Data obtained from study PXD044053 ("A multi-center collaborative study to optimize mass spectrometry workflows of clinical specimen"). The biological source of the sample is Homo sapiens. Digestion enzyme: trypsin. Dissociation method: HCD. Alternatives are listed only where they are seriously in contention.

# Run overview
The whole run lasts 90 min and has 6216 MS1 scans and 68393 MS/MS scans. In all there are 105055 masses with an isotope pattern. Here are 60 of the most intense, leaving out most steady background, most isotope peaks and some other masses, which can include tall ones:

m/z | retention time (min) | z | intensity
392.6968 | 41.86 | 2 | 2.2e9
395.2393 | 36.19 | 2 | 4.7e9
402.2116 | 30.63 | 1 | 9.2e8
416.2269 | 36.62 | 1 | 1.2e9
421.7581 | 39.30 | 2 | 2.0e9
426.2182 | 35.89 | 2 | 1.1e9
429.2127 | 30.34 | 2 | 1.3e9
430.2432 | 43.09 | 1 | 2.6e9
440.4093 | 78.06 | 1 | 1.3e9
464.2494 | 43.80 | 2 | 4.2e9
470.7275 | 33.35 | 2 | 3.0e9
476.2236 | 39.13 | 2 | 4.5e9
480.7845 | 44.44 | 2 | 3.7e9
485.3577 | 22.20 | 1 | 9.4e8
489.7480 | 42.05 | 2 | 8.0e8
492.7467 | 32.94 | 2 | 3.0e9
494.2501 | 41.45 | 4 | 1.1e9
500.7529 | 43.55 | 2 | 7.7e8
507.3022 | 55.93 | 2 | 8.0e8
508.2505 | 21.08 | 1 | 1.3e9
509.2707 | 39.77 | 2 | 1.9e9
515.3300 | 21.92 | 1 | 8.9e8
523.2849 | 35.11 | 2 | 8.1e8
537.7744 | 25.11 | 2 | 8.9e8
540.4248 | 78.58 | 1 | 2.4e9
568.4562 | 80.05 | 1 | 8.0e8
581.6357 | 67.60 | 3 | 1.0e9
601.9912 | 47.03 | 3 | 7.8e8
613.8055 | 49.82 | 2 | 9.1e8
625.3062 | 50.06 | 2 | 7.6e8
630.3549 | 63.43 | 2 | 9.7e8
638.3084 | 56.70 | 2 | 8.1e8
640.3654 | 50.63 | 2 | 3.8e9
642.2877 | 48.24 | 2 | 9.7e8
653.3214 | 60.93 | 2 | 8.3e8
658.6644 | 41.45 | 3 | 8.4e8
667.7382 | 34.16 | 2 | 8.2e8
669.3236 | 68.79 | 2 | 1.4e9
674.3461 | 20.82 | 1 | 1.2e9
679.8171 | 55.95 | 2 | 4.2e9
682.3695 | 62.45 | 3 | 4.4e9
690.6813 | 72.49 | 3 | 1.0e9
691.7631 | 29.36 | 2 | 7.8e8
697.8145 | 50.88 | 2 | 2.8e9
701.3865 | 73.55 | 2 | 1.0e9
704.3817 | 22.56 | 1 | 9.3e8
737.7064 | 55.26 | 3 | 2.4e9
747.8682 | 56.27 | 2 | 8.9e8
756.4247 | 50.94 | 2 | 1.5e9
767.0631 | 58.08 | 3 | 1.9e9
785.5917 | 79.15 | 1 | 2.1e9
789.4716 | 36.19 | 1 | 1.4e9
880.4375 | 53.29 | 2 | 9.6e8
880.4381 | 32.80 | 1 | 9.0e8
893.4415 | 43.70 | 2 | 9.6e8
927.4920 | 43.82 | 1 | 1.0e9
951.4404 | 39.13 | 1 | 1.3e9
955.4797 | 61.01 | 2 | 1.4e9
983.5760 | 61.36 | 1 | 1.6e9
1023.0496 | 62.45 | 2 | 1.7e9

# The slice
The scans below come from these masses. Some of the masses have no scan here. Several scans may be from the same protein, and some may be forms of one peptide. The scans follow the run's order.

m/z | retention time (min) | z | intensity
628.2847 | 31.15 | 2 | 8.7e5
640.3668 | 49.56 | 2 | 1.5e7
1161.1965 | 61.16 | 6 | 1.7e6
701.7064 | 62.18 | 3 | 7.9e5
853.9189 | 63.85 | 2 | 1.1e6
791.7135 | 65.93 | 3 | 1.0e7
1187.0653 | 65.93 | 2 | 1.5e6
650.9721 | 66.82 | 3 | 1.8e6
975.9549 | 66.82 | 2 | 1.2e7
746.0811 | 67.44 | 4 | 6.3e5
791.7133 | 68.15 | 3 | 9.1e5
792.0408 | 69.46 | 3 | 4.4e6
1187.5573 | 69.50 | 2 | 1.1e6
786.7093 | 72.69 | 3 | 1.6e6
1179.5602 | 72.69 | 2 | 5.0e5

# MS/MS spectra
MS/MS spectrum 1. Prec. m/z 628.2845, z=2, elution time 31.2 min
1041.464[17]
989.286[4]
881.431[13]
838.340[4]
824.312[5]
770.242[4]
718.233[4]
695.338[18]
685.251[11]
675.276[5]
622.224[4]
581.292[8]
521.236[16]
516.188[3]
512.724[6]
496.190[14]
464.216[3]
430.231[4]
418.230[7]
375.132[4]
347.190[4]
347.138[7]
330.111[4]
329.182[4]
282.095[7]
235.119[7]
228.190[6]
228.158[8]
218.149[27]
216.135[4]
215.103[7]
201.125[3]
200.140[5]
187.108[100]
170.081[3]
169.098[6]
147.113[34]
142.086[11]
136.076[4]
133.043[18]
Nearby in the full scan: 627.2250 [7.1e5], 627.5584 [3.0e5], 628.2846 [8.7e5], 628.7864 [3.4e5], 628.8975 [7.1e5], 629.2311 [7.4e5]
Ion assignments: {"147.113": "y1 +K", "218.149": "y2 +A", "347.190": "y3 +E", "418.230": "y4 +A", "581.292": "y5 +Y", "695.338": "y6 +N", "881.431": "y7 +K(cm)", "1041.464": "y8 +C(cam)", "521.236": "y8 2+", "215.103": "b2 +DV", "375.132": "b3 +C(cam)", "675.276": "b5 +K(cm)N", "838.340": "b6 +Y", "200.140": "y2-H2O", "201.125": "y2-NH3", "329.182": "y3-H2O", "512.724": "y8-NH3 2+", "187.108": "a2", "347.138": "a3", "464.216": "internal-K(cm)NY", "133.043": "imm(C(cam))", "136.076": "imm(Y)"}
Proposed sequence: DVC(cam)K(cm)NYAEAK (0.75); alternatively anything else (0.25)
Protein: Albumin (ALB, P02768), if the peptide is right

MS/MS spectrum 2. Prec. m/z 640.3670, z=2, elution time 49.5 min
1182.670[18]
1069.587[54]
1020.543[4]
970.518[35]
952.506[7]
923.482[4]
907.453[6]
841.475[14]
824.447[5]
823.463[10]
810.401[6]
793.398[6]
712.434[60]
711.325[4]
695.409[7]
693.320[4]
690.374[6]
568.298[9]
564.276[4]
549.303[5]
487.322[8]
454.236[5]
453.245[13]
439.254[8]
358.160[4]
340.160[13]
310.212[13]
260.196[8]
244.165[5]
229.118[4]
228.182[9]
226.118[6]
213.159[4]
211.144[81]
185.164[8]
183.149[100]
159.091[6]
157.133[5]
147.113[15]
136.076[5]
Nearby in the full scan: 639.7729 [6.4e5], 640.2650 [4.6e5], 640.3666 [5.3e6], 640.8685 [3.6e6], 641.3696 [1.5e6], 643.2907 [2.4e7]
Ion assignments: {"147.113": "y1 +K", "260.196": "y2 +I", "487.322": "y4 +NL", "712.434": "y6 +PQ", "841.475": "y7 +E", "970.518": "y8 +E", "1069.587": "y9 +V", "1182.670": "y10 +L", "211.144": "b2 +PL", "310.212": "b3 +V", "439.254": "b4 +E", "568.298": "b5 +E", "907.453": "b8 +PQN", "1020.543": "b9 +L", "695.409": "y6-NH3", "823.463": "y7-H2O", "824.447": "y7-NH3", "952.506": "y8-H2O", "183.149": "a2", "185.164": "internal-LV-CO", "213.159": "internal-LV", "226.118": "internal-PQ", "229.118": "internal-VE", "340.160": "internal-PQN", "358.160": "internal-VEE", "453.245": "internal-PQNL"}
Proposed sequence: PLVEEPQNLIK (0.99)
Protein: Albumin (ALB, P02768)

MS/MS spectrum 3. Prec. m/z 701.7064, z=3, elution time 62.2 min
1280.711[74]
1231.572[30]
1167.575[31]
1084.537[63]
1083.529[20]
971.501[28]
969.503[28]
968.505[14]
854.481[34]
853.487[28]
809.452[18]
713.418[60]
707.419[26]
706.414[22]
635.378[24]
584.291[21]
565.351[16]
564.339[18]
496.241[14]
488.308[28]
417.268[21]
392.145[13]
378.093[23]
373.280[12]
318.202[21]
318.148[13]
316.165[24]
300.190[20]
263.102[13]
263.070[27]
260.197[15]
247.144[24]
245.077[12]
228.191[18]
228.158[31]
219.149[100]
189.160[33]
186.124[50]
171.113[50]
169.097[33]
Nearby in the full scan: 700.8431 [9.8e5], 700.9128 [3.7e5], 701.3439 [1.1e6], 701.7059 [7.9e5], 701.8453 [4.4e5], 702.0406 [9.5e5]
Ion assignments: nothing assigned
Proposed sequence: no peptide assigned

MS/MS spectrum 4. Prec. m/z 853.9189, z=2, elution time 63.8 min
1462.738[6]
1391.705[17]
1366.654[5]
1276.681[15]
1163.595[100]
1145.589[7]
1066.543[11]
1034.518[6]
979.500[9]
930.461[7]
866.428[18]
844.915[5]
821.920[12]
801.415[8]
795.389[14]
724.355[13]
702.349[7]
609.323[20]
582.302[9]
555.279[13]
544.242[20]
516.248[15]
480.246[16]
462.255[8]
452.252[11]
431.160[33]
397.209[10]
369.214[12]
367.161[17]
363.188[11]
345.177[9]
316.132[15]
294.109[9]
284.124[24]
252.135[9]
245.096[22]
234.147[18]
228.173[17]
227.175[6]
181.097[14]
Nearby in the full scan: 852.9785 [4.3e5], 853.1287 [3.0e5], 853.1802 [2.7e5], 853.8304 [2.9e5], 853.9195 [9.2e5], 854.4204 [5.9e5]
Ion assignments: {"234.147": "y2 +SK", "363.188": "y3 +E", "462.255": "y4 +V", "609.323": "y5 +F", "724.355": "y6 +D", "795.389": "y7 +A", "866.428": "y8 +A", "979.500": "y9 +L", "1066.543": "y10 +S", "1163.595": "y11 +P", "582.302": "y11 2+", "1276.681": "y12 +L", "1391.705": "y13 +D", "1462.738": "y14 +A", "245.096": "b2 +M(ox)P", "316.132": "b3 +A", "431.160": "b4 +D", "544.242": "b5 +L", "345.177": "y3-H2O", "1145.589": "y11-H2O", "181.097": "b2-CH4SO", "252.135": "b3-CH4SO", "367.161": "b4-CH4SO", "480.246": "b5-CH4SO", "1034.518": "b11-CH4SO", "516.248": "a5", "821.920": "p-CH4SO 2+", "844.915": "p-H2O 2+", "284.124": "internal-PAD", "369.214": "internal-PSLA", "397.209": "internal-PADL", "555.279": "internal-PSLAAD"}
Proposed sequence: M(ox)PADLPSLAADFVESK (0.85); alternatively MP(ox)ADLPSLAADFVESK (0.10)
The peaks do not settle the modification site.
Protein: Albumin (ALB, P02768)

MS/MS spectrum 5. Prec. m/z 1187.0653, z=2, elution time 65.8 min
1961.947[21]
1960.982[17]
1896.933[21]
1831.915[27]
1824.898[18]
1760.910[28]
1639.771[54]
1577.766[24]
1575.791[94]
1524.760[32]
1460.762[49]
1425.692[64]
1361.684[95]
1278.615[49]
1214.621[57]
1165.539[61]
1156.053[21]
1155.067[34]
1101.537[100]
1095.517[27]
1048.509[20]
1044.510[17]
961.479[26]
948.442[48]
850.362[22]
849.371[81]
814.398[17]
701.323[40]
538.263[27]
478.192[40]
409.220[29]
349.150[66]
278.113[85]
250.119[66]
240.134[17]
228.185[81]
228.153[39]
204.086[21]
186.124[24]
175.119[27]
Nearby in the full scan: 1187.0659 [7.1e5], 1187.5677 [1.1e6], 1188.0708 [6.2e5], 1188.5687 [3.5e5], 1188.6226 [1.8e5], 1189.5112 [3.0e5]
Ion assignments: {"175.119": "y1 +R", "409.220": "y3 +YA", "538.263": "y4 +E", "701.323": "y5 +Y", "814.398": "y6 +L", "961.479": "y7 +F", "1165.539": "y9 +GM(ox)", "1278.615": "y10 +L", "1425.692": "y11 +F", "1524.760": "y12 +V", "1639.771": "y13 +D", "1824.898": "y14 +K(cam)", "1048.509": "y17 2+ +AEA", "278.113": "b2 +NY", "349.150": "b3 +A", "478.192": "b4 +E", "849.371": "b7 +AK(cam)D", "948.442": "b8 +V", "1095.517": "b9 +F", "1044.510": "y8-CH4SO", "1101.537": "y9-CH4SO", "1214.621": "y10-CH4SO", "1361.684": "y11-CH4SO", "1460.762": "y12-CH4SO", "1575.791": "y13-CH4SO", "1760.910": "y14-CH4SO", "1960.982": "y16-CH4SO", "250.119": "a2", "1155.067": "p-CH4SO 2+"}
Proposed sequence: NYAEAK(cam)DVFLGM(ox)FLYEYAR (0.90)
Protein: Albumin (ALB, P02768)

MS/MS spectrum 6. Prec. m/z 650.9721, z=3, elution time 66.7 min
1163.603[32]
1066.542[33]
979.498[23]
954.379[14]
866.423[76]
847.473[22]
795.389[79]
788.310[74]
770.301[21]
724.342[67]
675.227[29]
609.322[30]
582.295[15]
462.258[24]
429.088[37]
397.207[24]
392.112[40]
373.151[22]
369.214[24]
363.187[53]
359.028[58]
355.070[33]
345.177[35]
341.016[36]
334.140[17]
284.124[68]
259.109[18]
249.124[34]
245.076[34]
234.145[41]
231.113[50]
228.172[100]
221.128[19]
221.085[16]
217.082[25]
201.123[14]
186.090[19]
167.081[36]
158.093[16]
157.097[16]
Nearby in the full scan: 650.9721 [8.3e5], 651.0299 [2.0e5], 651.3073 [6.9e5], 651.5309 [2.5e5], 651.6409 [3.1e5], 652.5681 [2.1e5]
Relative to scan 4, the neutral mass is about 244.07 Da heavier. Recurring here: scan 4's y5, y6, y7, y8, y9, y10, y11 and y11 2+. Moved by the same mass: that scan's b4 to 675.227 (b6 here), b5 to 788.310 (b7 here).
Ion assignments: {"234.145": "y2 +SK", "363.187": "y3 +E", "462.258": "y4 +V", "609.322": "y5 +F", "724.342": "y6 +D", "795.389": "y7 +A", "866.423": "y8 +A", "979.498": "y9 +L", "1066.542": "y10 +S", "1163.603": "y11 +P", "582.295": "y11 2+", "245.076": "b2 +DE", "392.112": "b3 +M(ox)", "675.227": "b6 +PAD", "788.310": "b7 +L", "345.177": "y3-H2O", "770.301": "b7-H2O", "954.379": "b9-H2O", "217.082": "a2", "201.123": "internal-SL", "284.124": "internal-PAD", "334.140": "internal-ADF", "369.214": "internal-PSLA", "397.207": "internal-PADL"}
Proposed sequence: DEM(ox)PADLPSLAADFVESK (0.99)
Protein: Albumin (ALB, P02768)

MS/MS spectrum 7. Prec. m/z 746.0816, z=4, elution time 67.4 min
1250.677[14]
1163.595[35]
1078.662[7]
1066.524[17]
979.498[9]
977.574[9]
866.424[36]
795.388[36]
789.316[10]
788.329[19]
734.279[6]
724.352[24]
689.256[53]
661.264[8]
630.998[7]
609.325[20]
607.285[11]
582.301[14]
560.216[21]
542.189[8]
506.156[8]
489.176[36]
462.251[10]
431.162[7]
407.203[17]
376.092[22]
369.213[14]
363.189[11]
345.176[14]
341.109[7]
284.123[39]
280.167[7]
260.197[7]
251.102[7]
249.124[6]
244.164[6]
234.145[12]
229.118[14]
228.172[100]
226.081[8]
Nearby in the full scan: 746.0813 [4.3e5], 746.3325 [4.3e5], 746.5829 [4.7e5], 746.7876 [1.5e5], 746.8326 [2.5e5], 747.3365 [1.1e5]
Relative to scan 6, the neutral mass is about 1030.40 Da heavier. Recurring here: scan 6's y3, y4, y5, y6, y7, y8, y11 and y11 2+.
Ion assignments: {"234.145": "y2 +SK", "363.189": "y3 +E", "462.251": "y4 +V", "609.325": "y5 +F", "724.352": "y6 +D", "795.388": "y7 +A", "866.424": "y8 +A", "1163.595": "y11 +PSL", "582.301": "y11 2+", "376.092": "b3 +SHC(triox)", "489.176": "b4 +I", "560.216": "b5 +A", "689.256": "b6 +E", "788.329": "b7 +V", "345.176": "y3-H2O", "661.264": "a6", "229.118": "internal-EV", "284.123": "internal-PAD", "369.213": "internal-PSLA", "431.162": "internal-M(ox)PAD", "506.156": "internal-NDEM(ox)"}
Proposed sequence: SHC(triox)IAEVENDEM(ox)PADLPSLAADFVESK (0.75); alternatively SHC(triox)IAEVENDEMP(ox)ADLPSLAADFVESK (0.10); alternatively anything else (0.15)
The peaks do not settle the modification site.
Protein: Albumin (ALB, P02768)

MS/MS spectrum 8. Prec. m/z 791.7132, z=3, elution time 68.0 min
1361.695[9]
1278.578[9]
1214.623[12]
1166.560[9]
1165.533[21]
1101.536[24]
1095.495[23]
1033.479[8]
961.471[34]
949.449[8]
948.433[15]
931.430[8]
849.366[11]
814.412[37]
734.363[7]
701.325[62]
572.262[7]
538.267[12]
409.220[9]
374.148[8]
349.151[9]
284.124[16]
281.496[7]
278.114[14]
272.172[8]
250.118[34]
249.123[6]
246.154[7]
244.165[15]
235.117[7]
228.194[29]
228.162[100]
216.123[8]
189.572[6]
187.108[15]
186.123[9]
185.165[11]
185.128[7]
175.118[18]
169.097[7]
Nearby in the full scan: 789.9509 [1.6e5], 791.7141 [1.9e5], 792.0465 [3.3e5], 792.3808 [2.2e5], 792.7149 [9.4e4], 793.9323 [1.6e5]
Same neutral mass as scan 5, in a different charge state, but 2 min later. Shared peaks include that scan's b9, y1, y3, y4, y5, y6, y7 and y9.
Ion assignments: {"175.118": "y1 +R", "246.154": "y2 +A", "409.220": "y3 +Y", "538.267": "y4 +E", "701.325": "y5 +Y", "814.412": "y6 +L", "961.471": "y7 +F", "1165.533": "y9 +GM(ox)", "278.114": "b2 +NY", "349.151": "b3 +A", "849.366": "b7", "948.433": "b8 +V", "1095.495": "b9 +F", "1101.536": "y9-CH4SO", "1214.623": "y10-CH4SO", "1361.695": "y11-CH4SO", "931.430": "b8-NH3", "250.118": "a2"}
Proposed sequence: NYAEAK(cam)DVFLGM(ox)FLYEYAR (0.60); alternatively NYAE(cam)AKDVFLGM(ox)FLYEYAR (0.05); alternatively NYAEAKD(cam)VFLGM(ox)FLYEYAR (0.05); alternatively anything else (0.30)
The peaks do not settle the modification site.
Protein: Albumin (ALB, P02768), if the peptide is right

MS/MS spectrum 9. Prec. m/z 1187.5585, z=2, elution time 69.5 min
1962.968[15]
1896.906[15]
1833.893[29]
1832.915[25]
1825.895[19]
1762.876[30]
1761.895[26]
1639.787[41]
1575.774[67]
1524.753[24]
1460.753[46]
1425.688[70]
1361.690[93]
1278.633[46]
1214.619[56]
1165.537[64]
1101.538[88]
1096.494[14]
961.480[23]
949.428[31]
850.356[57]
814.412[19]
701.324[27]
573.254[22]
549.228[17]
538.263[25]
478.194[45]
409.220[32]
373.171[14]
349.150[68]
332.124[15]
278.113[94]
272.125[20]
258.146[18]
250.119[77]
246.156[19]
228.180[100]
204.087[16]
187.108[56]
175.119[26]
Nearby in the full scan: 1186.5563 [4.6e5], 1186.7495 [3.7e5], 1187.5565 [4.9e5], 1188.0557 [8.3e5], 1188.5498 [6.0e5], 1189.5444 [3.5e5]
Against scan 5, the neutral mass is about 0.99 Da heavier. Shared peaks include that scan's y5, y6, y7, y9, y10, y11, y12 and y13. Shifted by that mass: scan 5's b7 to 850.356, b8 to 949.428, b9 to 1096.494, y14 to 1825.895.
Ion assignments: {"175.119": "y1 +R", "246.156": "y2 +A", "409.220": "y3 +Y", "538.263": "y4 +E", "701.324": "y5 +Y", "814.412": "y6 +L", "961.480": "y7 +F", "1165.537": "y9 +GM(ox)", "1278.633": "y10 +L", "1425.688": "y11 +F", "1524.753": "y12 +V", "1639.787": "y13 +D", "1825.895": "y14 +K(cm)", "1896.906": "y15 +A", "278.113": "b2 +NY", "349.150": "b3 +A", "478.194": "b4 +E", "549.228": "b5 +A", "850.356": "b7 +K(cm)D", "949.428": "b8 +V", "1096.494": "b9 +F", "1101.538": "y9-CH4SO", "1214.619": "y10-CH4SO", "1361.690": "y11-CH4SO", "1460.753": "y12-CH4SO", "1761.895": "y14-CH4SO", "1832.915": "y15-CH4SO", "332.124": "b3-NH3", "250.119": "a2", "258.146": "internal-AK(cm)", "272.125": "internal-AEA", "373.171": "internal-AK(cm)D"}
Proposed sequence: NYAEAK(cm)DVFLGM(ox)FLYEYAR (0.75); alternatively anything else (0.25)
Protein: Albumin (ALB, P02768), if the peptide is right

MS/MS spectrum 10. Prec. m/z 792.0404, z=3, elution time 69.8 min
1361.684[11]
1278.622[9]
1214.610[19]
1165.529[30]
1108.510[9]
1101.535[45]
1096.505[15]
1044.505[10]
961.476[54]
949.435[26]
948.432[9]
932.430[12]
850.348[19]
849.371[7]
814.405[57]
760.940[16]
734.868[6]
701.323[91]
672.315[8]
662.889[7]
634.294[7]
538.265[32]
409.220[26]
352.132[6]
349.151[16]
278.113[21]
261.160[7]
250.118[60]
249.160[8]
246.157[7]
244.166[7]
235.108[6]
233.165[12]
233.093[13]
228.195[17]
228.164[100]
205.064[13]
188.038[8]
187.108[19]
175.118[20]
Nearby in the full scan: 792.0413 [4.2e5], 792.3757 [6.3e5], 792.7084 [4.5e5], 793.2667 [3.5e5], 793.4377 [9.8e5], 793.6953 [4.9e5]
Compared with scan 5, the neutral mass is about 0.98 Da heavier. The peaks in common include scan 5's y1, y3, y4, y5, y6, y7, y9 and y10. Moved by the same mass: scan 5's b7 to 850.348, b8 to 949.435, b9 to 1096.505.
Ion assignments: {"175.118": "y1 +R", "246.157": "y2 +A", "409.220": "y3 +Y", "538.265": "y4 +E", "701.323": "y5 +Y", "814.405": "y6 +L", "961.476": "y7 +F", "1108.510": "y8 +M(ox)", "1165.529": "y9 +G", "1278.622": "y10 +L", "278.113": "b2 +NY", "349.151": "b3 +A", "850.348": "b7", "949.435": "b8 +V", "1096.505": "b9 +F", "1101.535": "y9-CH4SO", "1214.610": "y10-CH4SO", "1361.684": "y11-CH4SO", "250.118": "a2", "205.064": "internal-GM(ox)", "233.165": "internal-FL-CO", "235.108": "internal-YA", "261.160": "internal-FL", "352.132": "internal-GM(ox)F"}
Proposed sequence: NYAEAK(cm)DVFLGM(ox)FLYEYAR (0.70); alternatively anything else (0.30)
Protein: Albumin (ALB, P02768), if the peptide is right

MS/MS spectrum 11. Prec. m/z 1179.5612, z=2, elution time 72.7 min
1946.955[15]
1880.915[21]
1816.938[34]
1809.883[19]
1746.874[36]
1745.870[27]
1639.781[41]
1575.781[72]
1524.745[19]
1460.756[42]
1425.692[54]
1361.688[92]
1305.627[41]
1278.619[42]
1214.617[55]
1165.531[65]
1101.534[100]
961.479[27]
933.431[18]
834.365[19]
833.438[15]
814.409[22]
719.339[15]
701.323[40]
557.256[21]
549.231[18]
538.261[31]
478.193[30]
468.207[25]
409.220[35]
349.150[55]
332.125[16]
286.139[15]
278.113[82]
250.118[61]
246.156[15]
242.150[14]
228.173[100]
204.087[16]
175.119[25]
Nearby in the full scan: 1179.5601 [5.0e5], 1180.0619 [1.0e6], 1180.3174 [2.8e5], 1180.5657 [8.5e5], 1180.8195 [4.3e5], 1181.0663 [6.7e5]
Relative to scan 5, this peptide measures about 15.01 Da lighter. Shared peaks include that scan's y5, y6, y7, y9, y10, y11, y12 and y13. Moved by the same mass: scan 5's b7 to 834.365, b8 to 933.431, y14 to 1809.883.
Ion assignments: {"175.119": "y1 +R", "246.156": "y2 +A", "409.220": "y3 +Y", "538.261": "y4 +E", "701.323": "y5 +Y", "814.409": "y6 +L", "961.479": "y7 +F", "1165.531": "y9 +GM(ox)", "1278.619": "y10 +L", "1425.692": "y11 +F", "1524.745": "y12 +V", "1639.781": "y13 +D", "1809.883": "y14 +K(ac)", "1880.915": "y15 +A", "278.113": "b2 +NY", "349.150": "b3 +A", "478.193": "b4 +E", "549.231": "b5 +A", "719.339": "b6 +K(ac)", "834.365": "b7 +D", "933.431": "b8 +V", "1101.534": "y9-CH4SO", "1214.617": "y10-CH4SO", "1361.688": "y11-CH4SO", "1460.756": "y12-CH4SO", "1575.781": "y13-CH4SO", "332.125": "b3-NH3", "250.118": "a2", "242.150": "internal-AK(ac)", "286.139": "internal-K(ac)D"}
Proposed sequence: NYAEAK(ac)DVFLGM(ox)FLYEYAR (0.90)
Protein: Albumin (ALB, P02768)

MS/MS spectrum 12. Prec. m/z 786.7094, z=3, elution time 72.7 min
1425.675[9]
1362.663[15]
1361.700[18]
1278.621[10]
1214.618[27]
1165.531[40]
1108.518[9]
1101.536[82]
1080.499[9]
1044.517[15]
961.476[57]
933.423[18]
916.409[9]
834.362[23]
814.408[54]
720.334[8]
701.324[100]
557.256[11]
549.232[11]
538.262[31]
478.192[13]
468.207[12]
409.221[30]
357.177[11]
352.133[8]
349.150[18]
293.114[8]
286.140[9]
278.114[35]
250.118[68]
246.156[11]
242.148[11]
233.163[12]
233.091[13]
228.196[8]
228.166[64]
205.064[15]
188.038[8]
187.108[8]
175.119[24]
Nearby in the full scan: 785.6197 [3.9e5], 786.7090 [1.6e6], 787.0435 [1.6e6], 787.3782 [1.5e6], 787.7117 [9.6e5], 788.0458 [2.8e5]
Same neutral mass as scan 11, at another charge and at about the same time. Recurring here: scan 11's y3, y4, y5, y6, y7, y9, y10 and y11.
Ion assignments: {"175.119": "y1 +R", "246.156": "y2 +A", "409.221": "y3 +Y", "538.262": "y4 +E", "701.324": "y5 +Y", "814.408": "y6 +L", "961.476": "y7 +F", "1108.518": "y8 +M(ox)", "1165.531": "y9 +G", "1278.621": "y10 +L", "1425.675": "y11 +F", "278.114": "b2 +NY", "349.150": "b3 +A", "478.192": "b4 +E", "549.232": "b5 +A", "834.362": "b7 +K(ac)D", "933.423": "b8 +V", "1080.499": "b9 +F", "1044.517": "y8-CH4SO", "1101.536": "y9-CH4SO", "1214.618": "y10-CH4SO", "916.409": "b8-NH3", "250.118": "a2", "205.064": "internal-GM(ox)", "242.148": "internal-AK(ac)", "286.140": "internal-K(ac)D", "293.114": "internal-YE", "352.133": "internal-GM(ox)F", "357.177": "internal-AK(ac)D"}
Proposed sequence: NYAEAK(ac)DVFLGM(ox)FLYEYAR (0.90)
Protein: Albumin (ALB, P02768)

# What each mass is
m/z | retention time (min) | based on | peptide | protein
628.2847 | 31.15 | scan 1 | DVC(cam)K(cm)NYAEAK (uncertain) | ALB, if the peptide is right
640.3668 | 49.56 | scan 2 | PLVEEPQNLIK | ALB
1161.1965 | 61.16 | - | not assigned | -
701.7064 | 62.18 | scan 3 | not assigned | -
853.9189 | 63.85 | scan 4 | M(ox)PADLPSLAADFVESK (site uncertain) | ALB
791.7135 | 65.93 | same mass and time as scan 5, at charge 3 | NYAEAK(cam)DVFLGM(ox)FLYEYAR | ALB
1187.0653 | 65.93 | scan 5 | NYAEAK(cam)DVFLGM(ox)FLYEYAR | ALB
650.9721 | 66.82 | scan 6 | DEM(ox)PADLPSLAADFVESK | ALB
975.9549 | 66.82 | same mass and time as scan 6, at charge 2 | DEM(ox)PADLPSLAADFVESK | ALB
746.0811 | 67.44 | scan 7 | SHC(triox)IAEVENDEM(ox)PADLPSLAADFVESK (site uncertain) | ALB
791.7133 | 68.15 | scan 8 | NYAEAK(cam)DVFLGM(ox)FLYEYAR (uncertain) | ALB, if the peptide is right
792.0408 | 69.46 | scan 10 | NYAEAK(cm)DVFLGM(ox)FLYEYAR (uncertain) | ALB, if the peptide is right
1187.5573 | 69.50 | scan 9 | NYAEAK(cm)DVFLGM(ox)FLYEYAR (uncertain) | ALB, if the peptide is right
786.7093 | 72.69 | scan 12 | NYAEAK(ac)DVFLGM(ox)FLYEYAR | ALB
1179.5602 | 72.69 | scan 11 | NYAEAK(ac)DVFLGM(ox)FLYEYAR | ALB

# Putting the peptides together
- Scans 2, 4, 5, 6, 7, 11 and 12: 5 peptides of Albumin (ALB, P02768). These scans cover residues 311-337, 342-360 and 403-413 of its 609 residues. Scans 1, 8, 9 and 10 may belong here too.